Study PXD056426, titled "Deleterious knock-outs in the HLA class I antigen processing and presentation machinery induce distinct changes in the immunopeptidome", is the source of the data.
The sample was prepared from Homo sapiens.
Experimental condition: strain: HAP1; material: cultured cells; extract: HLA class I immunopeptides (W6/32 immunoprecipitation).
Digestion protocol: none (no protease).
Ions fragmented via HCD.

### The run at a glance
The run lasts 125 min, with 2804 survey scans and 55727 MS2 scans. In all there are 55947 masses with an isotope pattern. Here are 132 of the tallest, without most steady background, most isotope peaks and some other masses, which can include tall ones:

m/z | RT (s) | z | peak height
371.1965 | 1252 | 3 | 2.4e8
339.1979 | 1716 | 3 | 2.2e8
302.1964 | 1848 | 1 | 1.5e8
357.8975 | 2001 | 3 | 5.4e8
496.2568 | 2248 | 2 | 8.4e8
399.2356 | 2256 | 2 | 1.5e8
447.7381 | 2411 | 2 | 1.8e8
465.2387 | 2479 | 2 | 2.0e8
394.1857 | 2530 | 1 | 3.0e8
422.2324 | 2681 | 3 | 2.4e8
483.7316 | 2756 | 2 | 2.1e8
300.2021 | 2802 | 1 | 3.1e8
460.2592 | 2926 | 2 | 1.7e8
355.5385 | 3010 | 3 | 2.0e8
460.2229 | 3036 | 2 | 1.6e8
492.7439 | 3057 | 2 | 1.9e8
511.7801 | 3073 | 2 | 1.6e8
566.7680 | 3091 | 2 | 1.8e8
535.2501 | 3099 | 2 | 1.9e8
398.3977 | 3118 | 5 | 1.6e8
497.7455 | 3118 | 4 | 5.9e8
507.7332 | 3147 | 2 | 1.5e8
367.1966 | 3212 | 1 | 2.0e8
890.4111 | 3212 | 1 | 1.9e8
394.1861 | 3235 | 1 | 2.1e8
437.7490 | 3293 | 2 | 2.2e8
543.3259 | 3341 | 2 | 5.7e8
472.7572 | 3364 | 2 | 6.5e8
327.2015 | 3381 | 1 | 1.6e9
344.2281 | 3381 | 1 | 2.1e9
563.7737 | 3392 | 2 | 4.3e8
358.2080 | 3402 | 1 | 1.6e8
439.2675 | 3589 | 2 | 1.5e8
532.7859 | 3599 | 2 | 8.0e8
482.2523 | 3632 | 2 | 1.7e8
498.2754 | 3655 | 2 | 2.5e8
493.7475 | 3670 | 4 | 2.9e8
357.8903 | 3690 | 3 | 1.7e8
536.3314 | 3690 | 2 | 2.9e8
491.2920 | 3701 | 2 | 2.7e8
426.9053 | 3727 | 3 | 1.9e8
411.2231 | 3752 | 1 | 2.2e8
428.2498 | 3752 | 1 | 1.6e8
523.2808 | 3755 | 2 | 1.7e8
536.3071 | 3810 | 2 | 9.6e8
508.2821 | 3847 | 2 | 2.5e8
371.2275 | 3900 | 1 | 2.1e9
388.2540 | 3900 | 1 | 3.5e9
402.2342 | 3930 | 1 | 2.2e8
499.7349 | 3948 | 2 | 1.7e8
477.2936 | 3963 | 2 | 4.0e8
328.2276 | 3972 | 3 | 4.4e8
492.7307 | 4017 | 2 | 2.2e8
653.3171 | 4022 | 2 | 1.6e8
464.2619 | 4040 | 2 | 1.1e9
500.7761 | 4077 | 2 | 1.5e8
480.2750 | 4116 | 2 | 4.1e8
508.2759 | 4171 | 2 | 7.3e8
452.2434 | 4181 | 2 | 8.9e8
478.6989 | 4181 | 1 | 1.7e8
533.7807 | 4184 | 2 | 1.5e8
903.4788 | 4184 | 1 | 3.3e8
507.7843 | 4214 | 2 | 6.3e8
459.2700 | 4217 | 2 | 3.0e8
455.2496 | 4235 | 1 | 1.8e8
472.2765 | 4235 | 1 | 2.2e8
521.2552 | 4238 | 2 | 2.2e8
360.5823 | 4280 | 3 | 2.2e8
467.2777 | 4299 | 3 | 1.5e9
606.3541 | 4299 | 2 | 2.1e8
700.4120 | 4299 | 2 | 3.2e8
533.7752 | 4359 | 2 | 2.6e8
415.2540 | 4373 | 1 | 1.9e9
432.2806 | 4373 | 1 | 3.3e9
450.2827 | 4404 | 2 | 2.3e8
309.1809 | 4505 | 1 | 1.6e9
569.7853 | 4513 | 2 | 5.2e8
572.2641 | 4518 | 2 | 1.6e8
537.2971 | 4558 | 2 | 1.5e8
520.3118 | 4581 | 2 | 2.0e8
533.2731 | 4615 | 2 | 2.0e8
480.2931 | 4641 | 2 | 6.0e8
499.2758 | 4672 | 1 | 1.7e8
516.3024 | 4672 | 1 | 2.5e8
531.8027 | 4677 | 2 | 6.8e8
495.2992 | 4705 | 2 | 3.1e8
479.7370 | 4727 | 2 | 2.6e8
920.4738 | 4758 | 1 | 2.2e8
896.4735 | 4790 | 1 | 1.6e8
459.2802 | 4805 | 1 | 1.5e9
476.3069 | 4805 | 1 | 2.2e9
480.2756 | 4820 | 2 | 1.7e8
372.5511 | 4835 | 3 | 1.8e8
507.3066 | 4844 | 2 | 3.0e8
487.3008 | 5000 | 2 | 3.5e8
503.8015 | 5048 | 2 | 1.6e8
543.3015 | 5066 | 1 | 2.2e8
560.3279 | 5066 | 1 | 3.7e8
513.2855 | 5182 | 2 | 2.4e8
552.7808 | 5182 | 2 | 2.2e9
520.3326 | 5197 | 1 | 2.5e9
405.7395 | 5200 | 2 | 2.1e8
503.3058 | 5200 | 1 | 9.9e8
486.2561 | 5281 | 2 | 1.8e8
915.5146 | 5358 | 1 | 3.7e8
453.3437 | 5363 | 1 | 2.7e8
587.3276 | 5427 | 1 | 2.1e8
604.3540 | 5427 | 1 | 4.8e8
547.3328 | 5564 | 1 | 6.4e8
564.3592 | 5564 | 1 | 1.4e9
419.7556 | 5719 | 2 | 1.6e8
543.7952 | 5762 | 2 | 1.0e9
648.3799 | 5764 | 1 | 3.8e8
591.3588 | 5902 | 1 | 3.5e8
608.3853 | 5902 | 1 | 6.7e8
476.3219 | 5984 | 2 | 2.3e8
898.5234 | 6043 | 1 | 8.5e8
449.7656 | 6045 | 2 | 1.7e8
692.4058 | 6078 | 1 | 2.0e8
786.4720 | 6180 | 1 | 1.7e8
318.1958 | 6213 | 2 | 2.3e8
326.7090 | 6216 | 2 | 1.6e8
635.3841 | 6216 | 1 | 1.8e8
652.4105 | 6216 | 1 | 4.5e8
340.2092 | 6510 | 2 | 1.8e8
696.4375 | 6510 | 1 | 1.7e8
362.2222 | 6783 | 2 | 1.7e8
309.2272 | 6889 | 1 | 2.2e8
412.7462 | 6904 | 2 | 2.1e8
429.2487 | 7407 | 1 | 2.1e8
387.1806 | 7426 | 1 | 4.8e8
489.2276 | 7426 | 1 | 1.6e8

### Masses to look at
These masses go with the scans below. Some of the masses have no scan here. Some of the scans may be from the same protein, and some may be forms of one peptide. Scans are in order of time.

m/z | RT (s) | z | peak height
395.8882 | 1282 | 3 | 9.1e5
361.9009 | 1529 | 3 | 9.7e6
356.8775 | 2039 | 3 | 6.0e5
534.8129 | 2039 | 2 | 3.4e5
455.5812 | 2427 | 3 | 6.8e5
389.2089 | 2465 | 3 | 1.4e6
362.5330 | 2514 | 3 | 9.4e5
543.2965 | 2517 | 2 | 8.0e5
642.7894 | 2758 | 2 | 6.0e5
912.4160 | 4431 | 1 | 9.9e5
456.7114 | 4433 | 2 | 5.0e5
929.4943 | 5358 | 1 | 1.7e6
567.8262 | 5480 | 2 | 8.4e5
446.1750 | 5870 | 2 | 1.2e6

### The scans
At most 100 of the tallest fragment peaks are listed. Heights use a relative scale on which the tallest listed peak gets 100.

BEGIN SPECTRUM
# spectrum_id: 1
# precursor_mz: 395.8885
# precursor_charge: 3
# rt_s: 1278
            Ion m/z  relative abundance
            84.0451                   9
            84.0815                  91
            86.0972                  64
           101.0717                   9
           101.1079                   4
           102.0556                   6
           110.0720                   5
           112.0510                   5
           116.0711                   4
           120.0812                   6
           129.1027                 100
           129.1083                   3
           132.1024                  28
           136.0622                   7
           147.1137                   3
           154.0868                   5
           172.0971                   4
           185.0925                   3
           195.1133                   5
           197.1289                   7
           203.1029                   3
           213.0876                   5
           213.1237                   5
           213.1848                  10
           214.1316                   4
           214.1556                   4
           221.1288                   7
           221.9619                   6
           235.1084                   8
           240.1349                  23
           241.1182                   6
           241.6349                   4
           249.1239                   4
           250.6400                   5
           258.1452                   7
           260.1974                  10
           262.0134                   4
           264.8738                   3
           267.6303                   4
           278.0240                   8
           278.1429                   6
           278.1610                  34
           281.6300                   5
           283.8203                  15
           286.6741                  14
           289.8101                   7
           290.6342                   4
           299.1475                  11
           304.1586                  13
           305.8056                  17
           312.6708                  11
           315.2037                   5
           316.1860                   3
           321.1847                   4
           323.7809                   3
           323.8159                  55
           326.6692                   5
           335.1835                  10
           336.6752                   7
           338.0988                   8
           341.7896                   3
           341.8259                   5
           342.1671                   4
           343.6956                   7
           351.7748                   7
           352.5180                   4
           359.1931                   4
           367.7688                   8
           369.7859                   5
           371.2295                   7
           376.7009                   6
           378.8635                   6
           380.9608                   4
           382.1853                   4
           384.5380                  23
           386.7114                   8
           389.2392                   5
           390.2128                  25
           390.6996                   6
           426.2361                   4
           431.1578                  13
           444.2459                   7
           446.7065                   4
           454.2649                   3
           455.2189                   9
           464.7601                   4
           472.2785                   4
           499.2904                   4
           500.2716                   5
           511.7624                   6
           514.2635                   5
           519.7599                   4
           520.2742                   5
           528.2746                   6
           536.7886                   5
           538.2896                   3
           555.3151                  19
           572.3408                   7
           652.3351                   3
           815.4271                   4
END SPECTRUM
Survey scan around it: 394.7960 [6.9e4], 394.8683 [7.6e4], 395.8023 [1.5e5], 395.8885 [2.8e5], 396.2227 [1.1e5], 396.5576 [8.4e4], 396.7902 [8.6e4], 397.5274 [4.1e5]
Sequence: KELNEKQPSL [0.98]
From: Clathrin heavy chain linker domain-containing protein 1 (CLHC1, Q8NHS4)
Ions assigned: 84.0815 imm K-NH3, 86.0972 imm L/I, 278.1610 y5-NH3 2+, 132.1024 y1, 390.2128 precursor-NH3 3+, 240.1349 b2-H2O, 555.3151 y5-NH3, 286.6741 y5 2+, 299.1475 b5-NH3 2+, 84.0451 imm E-H2O, 101.0717 imm Q, 371.2295 b3, 444.2459 y4, 258.1452 b2, 572.3408 y5, 241.1182 b2-NH3, 102.0556 imm E, 520.2742 y9-H2O 2+, 426.2361 y4-H2O, 464.7601 y8 2+, 815.4271 y7, 101.1079 a1, 316.1860 y3

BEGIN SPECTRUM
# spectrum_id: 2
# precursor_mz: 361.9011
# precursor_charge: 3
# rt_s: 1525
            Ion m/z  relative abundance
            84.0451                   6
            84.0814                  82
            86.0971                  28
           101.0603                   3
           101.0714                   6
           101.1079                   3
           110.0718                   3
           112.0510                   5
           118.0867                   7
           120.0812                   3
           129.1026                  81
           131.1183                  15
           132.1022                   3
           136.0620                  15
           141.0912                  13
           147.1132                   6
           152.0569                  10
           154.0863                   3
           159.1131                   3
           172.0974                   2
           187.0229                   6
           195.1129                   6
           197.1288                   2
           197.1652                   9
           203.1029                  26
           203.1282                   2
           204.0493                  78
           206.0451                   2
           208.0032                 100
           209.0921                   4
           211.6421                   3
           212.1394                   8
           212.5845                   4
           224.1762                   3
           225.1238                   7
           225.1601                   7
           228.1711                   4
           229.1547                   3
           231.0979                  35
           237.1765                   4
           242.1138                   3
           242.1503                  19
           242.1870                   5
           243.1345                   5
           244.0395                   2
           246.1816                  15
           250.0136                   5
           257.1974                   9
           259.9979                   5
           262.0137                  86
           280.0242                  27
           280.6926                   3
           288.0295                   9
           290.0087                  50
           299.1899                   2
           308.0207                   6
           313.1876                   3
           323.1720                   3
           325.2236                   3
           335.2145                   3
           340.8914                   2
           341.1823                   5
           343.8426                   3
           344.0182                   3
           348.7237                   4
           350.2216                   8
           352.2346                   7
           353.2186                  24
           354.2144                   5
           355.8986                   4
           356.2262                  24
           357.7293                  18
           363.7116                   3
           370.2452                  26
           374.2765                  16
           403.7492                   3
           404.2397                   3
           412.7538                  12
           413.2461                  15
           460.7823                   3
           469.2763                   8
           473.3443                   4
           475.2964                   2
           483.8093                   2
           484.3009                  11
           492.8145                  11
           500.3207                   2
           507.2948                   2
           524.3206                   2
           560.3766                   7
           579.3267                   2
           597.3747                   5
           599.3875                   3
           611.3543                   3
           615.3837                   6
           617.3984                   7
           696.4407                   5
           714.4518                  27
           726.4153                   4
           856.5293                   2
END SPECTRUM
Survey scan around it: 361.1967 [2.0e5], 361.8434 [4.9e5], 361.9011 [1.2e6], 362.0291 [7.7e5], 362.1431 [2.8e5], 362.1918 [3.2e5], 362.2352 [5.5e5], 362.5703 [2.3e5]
Sequence: KLQPGSVKKV [0.99]
From: Calponin-3 (CNN3, Q15417)
Ions assigned: 84.0814 imm K-NH3, 86.0971 imm L/I, 714.4518 y7, 370.2452 b3, 353.2186 b3-NH3, 356.2262 precursor-NH3 3+, 357.7293 y7 2+, 374.2765 y3, 246.1816 y2, 413.2461 y8-NH3 2+, 412.7538 y8-H2O 2+, 469.2763 internal PGSVK, 560.3766 y5, 118.0867 y1, 352.2346 b3-H2O, 617.3984 y6, 225.1601 b2-NH3, 84.0451 imm Q-NH3, 101.0714 imm Q, 597.3747 internal PGSVKK, 242.1870 b2, 696.4407 y7-H2O, 341.1823 internal PGSV, 355.8986 precursor-H2O 3+, 228.1711 y2-H2O, 473.3443 y4, 237.1765 y4 2+, 348.7237 y7-H2O 2+, 101.1079 a1, 242.1138 internal PGS, 280.6926 y5 2+, 229.1547 y2-NH3, 599.3875 y6-H2O, 224.1762 b2-H2O, 611.3543 b6, 475.2964 b9-NH3 2+, 524.3206 b5, 483.8093 b9 2+, 507.2948 b5-NH3

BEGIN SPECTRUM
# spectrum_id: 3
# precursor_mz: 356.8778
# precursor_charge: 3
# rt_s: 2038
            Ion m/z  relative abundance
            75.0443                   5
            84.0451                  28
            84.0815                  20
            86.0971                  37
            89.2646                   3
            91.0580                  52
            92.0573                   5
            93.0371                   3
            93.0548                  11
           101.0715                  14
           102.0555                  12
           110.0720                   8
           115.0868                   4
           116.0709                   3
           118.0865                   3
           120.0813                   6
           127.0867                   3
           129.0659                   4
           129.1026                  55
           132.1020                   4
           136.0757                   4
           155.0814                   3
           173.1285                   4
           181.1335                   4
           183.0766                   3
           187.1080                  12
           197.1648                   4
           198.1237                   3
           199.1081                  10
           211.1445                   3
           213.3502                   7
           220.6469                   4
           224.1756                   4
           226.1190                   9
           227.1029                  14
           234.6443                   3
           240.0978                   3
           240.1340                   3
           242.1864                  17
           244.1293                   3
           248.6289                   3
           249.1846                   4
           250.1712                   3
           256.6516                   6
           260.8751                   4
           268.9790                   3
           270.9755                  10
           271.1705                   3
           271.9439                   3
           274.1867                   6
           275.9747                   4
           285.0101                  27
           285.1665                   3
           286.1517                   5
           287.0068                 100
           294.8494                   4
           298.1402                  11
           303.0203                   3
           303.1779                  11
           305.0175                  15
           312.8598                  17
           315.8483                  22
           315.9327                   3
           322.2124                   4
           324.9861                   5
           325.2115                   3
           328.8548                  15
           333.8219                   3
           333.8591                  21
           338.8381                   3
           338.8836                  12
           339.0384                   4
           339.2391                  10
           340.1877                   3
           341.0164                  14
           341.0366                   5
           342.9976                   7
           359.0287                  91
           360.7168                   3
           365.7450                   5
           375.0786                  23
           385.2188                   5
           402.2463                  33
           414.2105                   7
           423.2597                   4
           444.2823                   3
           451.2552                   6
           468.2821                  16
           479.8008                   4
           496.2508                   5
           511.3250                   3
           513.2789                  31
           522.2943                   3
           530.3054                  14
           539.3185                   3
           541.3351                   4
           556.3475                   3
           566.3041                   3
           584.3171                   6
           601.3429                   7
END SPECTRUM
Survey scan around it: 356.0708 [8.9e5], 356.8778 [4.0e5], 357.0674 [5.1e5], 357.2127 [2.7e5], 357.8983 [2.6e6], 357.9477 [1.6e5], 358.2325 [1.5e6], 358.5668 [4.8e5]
Sequence: KLPEAQQRV [0.99]
From: Rho guanine nucleotide exchange factor 7 (ARHGEF7, Q14155)
Ions assigned: 86.0971 imm L/I, 402.2463 y3, 513.2789 y4-NH3, 84.0451 imm E-H2O, 84.0815 imm K-NH3, 242.1864 b2, 468.2821 b4, 530.3054 y4, 101.0715 imm Q, 102.0555 imm E, 339.2391 b3, 601.3429 y5, 451.2552 b4-NH3, 584.3171 y5-NH3, 274.1867 y2, 385.2188 y3-NH3, 224.1756 b2-H2O, 322.2124 b3-NH3, 539.3185 b5, 118.0865 y1, 522.2943 b5-NH3, 511.3250 a5, 234.6443 b4 2+

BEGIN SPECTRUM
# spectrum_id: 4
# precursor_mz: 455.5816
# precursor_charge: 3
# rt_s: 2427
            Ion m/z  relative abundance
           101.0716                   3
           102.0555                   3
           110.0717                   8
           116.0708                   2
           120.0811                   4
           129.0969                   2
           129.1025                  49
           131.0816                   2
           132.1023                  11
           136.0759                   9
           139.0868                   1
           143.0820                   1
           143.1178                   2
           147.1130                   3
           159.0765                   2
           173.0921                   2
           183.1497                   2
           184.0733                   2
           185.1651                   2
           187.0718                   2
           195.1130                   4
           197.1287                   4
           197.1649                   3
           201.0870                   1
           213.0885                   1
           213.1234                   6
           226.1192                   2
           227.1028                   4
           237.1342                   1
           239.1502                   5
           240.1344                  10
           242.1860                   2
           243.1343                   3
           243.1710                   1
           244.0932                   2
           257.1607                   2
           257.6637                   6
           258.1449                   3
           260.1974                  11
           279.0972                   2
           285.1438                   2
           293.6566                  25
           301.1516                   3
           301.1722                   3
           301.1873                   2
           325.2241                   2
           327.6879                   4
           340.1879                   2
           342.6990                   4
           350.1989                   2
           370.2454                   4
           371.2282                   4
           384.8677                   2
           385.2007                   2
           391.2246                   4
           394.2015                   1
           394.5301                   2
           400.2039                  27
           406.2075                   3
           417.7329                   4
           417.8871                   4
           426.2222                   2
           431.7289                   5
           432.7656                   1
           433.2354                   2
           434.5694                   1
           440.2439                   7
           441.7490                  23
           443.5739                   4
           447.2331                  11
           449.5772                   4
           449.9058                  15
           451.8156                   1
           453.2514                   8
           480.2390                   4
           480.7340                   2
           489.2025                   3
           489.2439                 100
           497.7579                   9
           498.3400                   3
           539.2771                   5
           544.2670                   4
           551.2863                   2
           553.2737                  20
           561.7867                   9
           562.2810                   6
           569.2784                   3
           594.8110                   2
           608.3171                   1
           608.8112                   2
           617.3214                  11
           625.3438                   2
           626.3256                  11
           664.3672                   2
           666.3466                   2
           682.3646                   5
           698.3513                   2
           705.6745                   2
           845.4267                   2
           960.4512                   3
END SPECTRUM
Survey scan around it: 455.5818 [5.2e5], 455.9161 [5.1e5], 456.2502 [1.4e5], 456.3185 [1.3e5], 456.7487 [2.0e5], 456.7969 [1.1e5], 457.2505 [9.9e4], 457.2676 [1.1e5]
Sequence: GTRRDIYDQKL [0.99]
From: Calponin-3 (CNN3, Q15417)
Ions assigned: 489.2439 b8 2+, 293.6566 b5 2+, 553.2737 b9 2+, 449.9058 precursor-NH3 3+, 132.1023 y1, 617.3214 b10 2+, 260.1974 y2, 136.0759 imm Y, 431.7289 b7 2+, 682.3646 b6-NH3, 371.2282 y3-NH3, 544.2670 b9-H2O 2+, 480.2390 b8-H2O 2+, 370.2454 y3-H2O, 449.5772 precursor-H2O 3+, 101.0716 imm Q, 960.4512 b8-NH3, 569.2784 b5-NH3, 285.1438 b5-NH3 2+, 845.4267 b7-NH3, 244.0932 internal DQ, 159.0765 b2, 608.8112 b10-NH3 2+, 131.0816 a2, 350.1989 b6 2+, 666.3466 y5, 480.7340 b8-NH3 2+, 257.1607 internal QK, 279.0972 internal YD, 242.1860 y2-H2O, 608.3171 b10-H2O 2+, 243.1710 y2-NH3

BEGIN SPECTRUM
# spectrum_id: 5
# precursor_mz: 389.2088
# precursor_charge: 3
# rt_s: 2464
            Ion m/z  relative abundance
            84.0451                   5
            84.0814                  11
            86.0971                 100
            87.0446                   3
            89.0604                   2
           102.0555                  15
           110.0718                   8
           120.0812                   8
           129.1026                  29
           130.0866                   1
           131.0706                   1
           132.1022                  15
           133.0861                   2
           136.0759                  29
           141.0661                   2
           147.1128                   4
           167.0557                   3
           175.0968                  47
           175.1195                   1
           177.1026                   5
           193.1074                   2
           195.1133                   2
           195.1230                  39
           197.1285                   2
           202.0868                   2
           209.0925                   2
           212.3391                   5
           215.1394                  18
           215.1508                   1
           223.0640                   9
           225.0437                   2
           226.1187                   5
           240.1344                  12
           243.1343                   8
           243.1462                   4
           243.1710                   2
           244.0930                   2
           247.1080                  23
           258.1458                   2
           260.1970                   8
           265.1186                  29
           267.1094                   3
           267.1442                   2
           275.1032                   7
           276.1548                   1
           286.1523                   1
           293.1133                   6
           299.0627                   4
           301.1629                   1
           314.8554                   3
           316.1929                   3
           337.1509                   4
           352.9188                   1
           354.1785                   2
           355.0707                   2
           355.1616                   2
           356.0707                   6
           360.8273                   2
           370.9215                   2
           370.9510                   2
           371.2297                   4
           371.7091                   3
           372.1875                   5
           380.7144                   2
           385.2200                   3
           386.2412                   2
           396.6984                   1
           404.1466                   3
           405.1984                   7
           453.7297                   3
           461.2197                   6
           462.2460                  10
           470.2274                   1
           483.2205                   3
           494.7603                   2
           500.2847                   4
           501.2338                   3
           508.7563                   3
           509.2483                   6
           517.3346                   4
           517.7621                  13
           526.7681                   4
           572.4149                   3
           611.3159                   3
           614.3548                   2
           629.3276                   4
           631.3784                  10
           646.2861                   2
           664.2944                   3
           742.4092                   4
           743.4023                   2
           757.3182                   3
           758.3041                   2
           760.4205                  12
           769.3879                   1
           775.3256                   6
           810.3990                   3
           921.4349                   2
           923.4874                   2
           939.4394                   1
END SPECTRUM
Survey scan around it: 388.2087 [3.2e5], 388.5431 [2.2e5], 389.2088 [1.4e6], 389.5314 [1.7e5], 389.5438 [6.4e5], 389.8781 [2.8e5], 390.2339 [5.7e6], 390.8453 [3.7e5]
Sequence: IEYENKEKL [0.99]
From: Reticulon-4 (RTN4, Q9NQC3)
Ions assigned: 86.0971 imm L/I, 195.1230 y3 2+, 136.0759 imm Y, 265.1186 internal EY-CO, 215.1394 a2, 102.0555 imm E, 132.1022 y1, 517.7621 b8 2+, 240.1344 internal KE-H2O, 760.4205 y6, 84.0814 imm K-NH3, 462.2460 y7 2+, 631.3784 y5, 260.1970 y2, 243.1343 b2, 275.1032 internal EY-H2O, 509.2483 b8-NH3 2+, 293.1133 internal EY, 372.1875 internal ENK, 84.0451 imm E-H2O, 371.2297 y3-H2O, 517.3346 y4, 243.1462 internal NK, 526.7681 y8 2+, 742.4092 y6-H2O, 500.2847 internal NKEK, 501.2338 internal ENKE, 371.7091 y6-H2O 2+, 453.7297 y7-NH3 2+, 508.7563 b8-H2O 2+, 316.1929 y5 2+, 614.3548 y5-NH3, 258.1458 internal KE, 386.2412 internal KEK, 354.1785 internal ENK-H2O, 243.1710 y2-NH3, 923.4874 y7, 380.7144 y6 2+, 244.0930 internal EN, 215.1508 internal NK-CO

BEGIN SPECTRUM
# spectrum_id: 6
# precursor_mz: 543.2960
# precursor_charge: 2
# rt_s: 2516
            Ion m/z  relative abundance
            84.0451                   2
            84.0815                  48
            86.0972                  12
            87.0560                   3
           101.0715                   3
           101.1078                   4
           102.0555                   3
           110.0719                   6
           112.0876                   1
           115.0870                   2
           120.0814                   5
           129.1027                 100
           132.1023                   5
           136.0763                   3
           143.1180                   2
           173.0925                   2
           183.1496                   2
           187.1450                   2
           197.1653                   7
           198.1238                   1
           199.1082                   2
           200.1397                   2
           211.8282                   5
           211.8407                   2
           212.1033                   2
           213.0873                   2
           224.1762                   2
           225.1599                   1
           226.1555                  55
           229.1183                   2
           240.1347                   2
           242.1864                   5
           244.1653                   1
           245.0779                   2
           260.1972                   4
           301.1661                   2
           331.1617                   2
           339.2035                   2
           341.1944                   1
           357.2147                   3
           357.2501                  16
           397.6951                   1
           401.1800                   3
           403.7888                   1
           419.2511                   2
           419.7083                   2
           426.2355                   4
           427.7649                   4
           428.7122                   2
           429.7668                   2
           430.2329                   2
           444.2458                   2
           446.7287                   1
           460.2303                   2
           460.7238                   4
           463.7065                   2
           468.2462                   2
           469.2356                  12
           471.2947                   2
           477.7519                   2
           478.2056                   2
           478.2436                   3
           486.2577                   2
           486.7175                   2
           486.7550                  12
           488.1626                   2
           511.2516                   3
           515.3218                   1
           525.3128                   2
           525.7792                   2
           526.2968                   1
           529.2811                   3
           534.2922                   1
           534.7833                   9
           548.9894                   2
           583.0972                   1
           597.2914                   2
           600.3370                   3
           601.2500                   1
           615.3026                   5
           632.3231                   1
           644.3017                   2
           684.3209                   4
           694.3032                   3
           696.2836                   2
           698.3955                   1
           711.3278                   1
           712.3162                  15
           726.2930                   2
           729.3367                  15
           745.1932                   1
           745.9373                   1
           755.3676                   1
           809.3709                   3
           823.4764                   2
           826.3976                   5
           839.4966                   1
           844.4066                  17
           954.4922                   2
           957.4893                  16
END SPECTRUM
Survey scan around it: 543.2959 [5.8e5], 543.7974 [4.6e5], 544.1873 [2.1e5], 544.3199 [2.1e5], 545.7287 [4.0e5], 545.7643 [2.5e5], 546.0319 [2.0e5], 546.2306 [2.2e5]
Sequence: KLDEENPKI [0.99]
From: AT-rich interactive domain-containing protein 4A (ARID4A, P29374)
Ions assigned: 84.0815 imm K-NH3, 844.4066 y7, 357.2501 y3, 957.4893 y8, 712.3162 b6-NH3, 729.3367 b6, 469.2356 b4-NH3, 86.0972 imm L/I, 534.7833 precursor-NH3 2+, 242.1864 b2, 826.3976 b7, 132.1023 y1, 615.3026 b5, 101.1078 a1, 260.1972 y2, 357.2147 b3, 600.3370 y5, 102.0555 imm E, 809.3709 b7-NH3, 87.0560 imm N, 339.2035 b3-H2O, 224.1762 b2-H2O, 471.2947 y4, 84.0451 imm E-H2O, 597.2914 b5-H2O, 486.2577 b4, 954.4922 b8, 477.7519 b8 2+, 488.1626 internal DEEN, 468.2462 b4-H2O, 225.1599 b2-NH3, 711.3278 b6-H2O, 534.2922 precursor-H2O 2+

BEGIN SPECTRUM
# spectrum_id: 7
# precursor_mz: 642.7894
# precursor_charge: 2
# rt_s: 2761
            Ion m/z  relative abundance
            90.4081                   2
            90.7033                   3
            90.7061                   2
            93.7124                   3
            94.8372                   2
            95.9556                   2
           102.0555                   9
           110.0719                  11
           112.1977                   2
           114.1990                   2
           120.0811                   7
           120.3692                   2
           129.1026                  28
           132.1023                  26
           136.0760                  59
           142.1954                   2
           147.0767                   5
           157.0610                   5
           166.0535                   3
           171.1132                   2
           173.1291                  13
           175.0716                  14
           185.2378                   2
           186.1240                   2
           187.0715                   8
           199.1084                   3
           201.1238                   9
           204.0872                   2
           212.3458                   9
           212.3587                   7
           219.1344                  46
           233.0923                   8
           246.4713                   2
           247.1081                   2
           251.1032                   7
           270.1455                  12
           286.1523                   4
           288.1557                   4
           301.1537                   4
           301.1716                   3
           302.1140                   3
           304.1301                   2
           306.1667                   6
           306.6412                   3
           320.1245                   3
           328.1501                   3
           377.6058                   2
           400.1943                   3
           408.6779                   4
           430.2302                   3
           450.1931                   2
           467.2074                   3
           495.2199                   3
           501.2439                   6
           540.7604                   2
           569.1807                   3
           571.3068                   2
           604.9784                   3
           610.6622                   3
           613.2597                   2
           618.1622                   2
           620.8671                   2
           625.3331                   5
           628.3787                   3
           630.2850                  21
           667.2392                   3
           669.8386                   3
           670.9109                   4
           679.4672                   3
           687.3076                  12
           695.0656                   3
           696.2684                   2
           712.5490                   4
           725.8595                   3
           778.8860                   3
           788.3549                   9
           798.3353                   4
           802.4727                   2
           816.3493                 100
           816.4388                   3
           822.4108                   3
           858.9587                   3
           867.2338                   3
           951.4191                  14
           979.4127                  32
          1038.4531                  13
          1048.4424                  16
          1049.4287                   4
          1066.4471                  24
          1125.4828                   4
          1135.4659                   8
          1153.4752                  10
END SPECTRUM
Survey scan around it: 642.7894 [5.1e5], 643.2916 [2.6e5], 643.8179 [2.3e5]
Sequence: RENTEGEYSSL [0.99]
From: Isocitrate dehydrogenase [NAD] subunit gamma, mitochondrial (IDH3G, P51553)
Ions assigned: 816.3493 b7, 136.0760 imm Y, 219.1344 y2, 979.4127 b8, 132.1023 y1, 1066.4471 b9, 630.2850 b5, 1048.4424 b9-H2O, 951.4191 a8, 175.0716 internal SS, 1038.4531 a9, 687.3076 b6, 1153.4752 b10, 788.3549 a7, 102.0555 imm E, 201.1238 y2-H2O, 233.0923 internal YS-H2O, 1135.4659 b10-H2O, 187.0715 internal EG, 251.1032 internal YS, 501.2439 b4, 306.1667 y3, 147.0767 internal SS-CO, 157.0610 internal SS-H2O, 1125.4828 a10, 286.1523 b2, 288.1557 y3-H2O, 408.6779 b7 2+, 798.3353 b7-H2O, 1049.4287 b9-NH3, 306.6412 b5-H2O 2+, 400.1943 b3, 613.2597 b5-NH3

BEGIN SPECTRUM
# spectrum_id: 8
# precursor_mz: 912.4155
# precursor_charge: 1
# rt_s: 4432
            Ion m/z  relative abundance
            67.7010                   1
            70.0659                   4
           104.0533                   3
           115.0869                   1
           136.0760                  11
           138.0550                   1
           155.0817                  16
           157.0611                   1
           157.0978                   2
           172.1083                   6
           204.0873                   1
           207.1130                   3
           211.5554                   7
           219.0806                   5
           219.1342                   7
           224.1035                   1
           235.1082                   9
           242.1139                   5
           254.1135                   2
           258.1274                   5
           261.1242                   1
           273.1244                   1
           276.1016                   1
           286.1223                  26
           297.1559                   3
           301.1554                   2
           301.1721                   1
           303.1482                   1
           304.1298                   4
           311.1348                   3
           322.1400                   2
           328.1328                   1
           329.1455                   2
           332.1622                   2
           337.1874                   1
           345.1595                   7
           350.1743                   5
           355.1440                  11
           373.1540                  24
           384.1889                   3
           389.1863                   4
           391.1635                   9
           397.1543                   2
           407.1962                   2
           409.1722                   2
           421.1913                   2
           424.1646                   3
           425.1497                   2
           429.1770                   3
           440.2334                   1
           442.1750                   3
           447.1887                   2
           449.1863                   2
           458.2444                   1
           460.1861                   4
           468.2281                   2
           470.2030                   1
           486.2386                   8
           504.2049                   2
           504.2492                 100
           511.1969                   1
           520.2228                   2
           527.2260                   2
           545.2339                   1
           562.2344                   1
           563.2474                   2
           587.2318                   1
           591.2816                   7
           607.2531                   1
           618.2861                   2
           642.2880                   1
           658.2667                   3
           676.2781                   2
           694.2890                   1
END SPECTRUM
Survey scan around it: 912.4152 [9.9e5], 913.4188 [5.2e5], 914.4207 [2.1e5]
Sequence: YASSPGMSL [0.99]
From: RUN domain-containing protein 1 (RUNDC1, Q96C34)
Ions assigned: 504.2492 y5, 286.1223 internal PGM, 373.1540 internal SPGM, 155.0817 internal PG, 136.0760 imm Y, 235.1082 b2, 391.1635 b4-H2O, 486.2386 y5-H2O, 591.2816 y6, 219.1342 y2, 350.1743 y3, 219.0806 internal MS, 242.1139 internal SPG, 70.0659 imm P, 389.1863 y4-H2O, 104.0533 imm M, 207.1130 a2, 407.1962 y4, 332.1622 y3-H2O, 322.1400 b3, 409.1722 b4, 676.2781 b7-H2O, 329.1455 internal SSPG, 563.2474 b6, 694.2890 b7, 545.2339 b6-H2O, 224.1035 internal SPG-H2O, 276.1016 internal GMS

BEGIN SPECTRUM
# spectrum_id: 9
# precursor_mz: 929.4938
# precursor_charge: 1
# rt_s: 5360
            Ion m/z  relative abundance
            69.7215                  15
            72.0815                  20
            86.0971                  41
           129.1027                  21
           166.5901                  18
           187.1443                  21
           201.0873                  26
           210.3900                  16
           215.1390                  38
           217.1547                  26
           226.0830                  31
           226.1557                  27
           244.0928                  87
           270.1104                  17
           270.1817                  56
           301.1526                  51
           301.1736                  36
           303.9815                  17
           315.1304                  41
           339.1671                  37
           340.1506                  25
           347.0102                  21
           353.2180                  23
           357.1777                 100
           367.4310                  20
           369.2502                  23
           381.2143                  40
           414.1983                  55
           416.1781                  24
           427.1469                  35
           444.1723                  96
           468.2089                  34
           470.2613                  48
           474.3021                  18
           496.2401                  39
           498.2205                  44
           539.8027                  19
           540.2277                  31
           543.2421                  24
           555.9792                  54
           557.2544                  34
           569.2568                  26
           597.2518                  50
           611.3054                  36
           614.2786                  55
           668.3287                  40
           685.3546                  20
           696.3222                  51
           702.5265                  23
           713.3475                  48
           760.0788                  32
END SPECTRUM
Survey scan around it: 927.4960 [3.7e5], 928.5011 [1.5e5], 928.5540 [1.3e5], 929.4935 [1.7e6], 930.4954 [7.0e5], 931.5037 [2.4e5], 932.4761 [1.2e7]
Sequence: AENELGVVV [0.99]
From: Exosome complex component CSL4 (EXOSC1, Q9Y3B2)
Ions assigned: 357.1777 internal NEL, 444.1723 b4, 270.1817 internal LGV, 414.1983 internal NELG, 614.2786 b6, 696.3222 b7-NH3, 597.2518 b6-NH3, 713.3475 b7, 315.1304 b3, 86.0971 imm L/I, 339.1671 internal NEL-H2O, 427.1469 b4-NH3, 557.2544 b5, 540.2277 b5-NH3, 217.1547 y2, 201.0873 b2, 416.1781 a4, 369.2502 internal LGVV, 72.0815 imm V, 685.3546 a7

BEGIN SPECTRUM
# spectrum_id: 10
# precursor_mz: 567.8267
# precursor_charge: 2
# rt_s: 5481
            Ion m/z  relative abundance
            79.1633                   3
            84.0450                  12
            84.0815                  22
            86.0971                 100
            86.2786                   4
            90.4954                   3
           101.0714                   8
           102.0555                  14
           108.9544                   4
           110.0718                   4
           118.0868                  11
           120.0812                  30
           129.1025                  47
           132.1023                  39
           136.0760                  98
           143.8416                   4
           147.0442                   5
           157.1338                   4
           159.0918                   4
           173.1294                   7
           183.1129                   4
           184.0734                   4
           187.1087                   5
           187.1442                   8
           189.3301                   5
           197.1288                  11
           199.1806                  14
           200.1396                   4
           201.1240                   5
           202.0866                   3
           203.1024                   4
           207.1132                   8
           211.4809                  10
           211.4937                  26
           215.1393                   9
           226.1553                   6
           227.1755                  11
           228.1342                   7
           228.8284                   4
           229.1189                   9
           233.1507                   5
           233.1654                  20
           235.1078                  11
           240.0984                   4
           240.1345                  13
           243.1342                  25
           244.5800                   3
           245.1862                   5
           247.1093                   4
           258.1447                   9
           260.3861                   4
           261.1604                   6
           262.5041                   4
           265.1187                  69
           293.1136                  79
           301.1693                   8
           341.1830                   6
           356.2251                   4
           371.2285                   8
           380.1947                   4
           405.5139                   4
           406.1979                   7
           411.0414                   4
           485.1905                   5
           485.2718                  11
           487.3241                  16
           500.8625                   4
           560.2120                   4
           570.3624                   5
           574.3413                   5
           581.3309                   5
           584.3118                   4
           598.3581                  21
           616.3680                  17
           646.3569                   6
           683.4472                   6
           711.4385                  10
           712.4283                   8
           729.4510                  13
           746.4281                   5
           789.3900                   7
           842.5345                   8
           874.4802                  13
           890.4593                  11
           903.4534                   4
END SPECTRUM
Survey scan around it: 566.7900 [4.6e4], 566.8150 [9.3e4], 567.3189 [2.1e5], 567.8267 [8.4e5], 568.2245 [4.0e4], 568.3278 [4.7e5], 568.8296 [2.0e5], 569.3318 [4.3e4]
Sequence: YEIIEKNLL [0.99]
From: Phospholipid-transporting ATPase IB (ATP8A2, Q9NTI2)
Ions assigned: 86.0971 imm L/I, 136.0760 imm Y, 293.1136 b2, 265.1187 a2, 132.1023 y1, 243.1342 internal EI, 84.0815 imm K-NH3, 598.3581 y5-H2O, 616.3680 y5, 487.3241 y4, 102.0555 imm E, 240.1345 internal EK-H2O, 729.4510 y6, 84.0450 imm E-H2O, 227.1755 y2-H2O, 890.4593 b7, 485.2718 internal IEKN, 711.4385 y6-H2O, 258.1447 internal EK, 215.1393 internal EI-CO, 712.4283 y6-NH3, 842.5345 y7, 371.2285 internal IEK, 406.1979 b3, 228.1342 internal NL, 245.1862 y2, 200.1396 internal NL-CO, 356.2251 y6-H2O 2+

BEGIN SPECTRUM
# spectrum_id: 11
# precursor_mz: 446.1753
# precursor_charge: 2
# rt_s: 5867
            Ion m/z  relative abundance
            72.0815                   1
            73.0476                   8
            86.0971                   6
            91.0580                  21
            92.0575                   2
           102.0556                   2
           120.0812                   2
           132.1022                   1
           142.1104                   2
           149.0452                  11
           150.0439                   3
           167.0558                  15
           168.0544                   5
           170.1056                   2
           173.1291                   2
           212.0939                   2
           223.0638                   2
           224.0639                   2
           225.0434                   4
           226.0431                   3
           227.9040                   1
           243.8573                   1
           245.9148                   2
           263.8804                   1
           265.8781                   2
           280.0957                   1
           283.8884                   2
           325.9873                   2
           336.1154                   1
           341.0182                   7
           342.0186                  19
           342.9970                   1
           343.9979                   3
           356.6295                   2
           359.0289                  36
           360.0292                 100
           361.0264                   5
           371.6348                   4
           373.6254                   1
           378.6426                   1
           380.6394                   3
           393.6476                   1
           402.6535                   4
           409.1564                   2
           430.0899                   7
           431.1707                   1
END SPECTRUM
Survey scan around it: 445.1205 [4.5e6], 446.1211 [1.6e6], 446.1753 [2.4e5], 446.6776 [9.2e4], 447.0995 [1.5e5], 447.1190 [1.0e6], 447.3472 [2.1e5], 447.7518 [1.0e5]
Sequence: unassigned

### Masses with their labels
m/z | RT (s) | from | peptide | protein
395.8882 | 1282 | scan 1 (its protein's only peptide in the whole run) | KELNEKQPSL | CLHC1 (rests on one peptide)
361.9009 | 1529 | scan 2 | KLQPGSVKKV | CNN3
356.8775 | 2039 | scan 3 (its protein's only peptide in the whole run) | KLPEAQQRV | ARHGEF7 (rests on one peptide)
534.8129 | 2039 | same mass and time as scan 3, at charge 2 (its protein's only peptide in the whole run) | KLPEAQQRV | ARHGEF7 (rests on one peptide)
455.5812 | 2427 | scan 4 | GTRRDIYDQKL | CNN3
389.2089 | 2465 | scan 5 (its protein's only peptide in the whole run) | IEYENKEKL | RTN4 (rests on one peptide)
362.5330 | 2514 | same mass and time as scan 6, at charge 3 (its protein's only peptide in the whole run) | KLDEENPKI | ARID4A (rests on one peptide)
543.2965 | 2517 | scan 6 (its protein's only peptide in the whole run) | KLDEENPKI | ARID4A (rests on one peptide)
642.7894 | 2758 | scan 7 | RENTEGEYSSL | IDH3G
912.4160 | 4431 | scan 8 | YASSPGMSL | RUNDC1
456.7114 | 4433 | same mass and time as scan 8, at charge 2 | YASSPGMSL | RUNDC1
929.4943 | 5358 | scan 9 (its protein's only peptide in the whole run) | AENELGVVV | EXOSC1 (rests on one peptide)
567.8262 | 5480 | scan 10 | YEIIEKNLL | ATP8A2
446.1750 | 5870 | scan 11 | not assigned | -

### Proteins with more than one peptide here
- Scans 2 and 4: 2 peptides of Calponin-3 (CNN3, Q15417). These scans cover residues 64-73 and 223-233 of its 329 residues.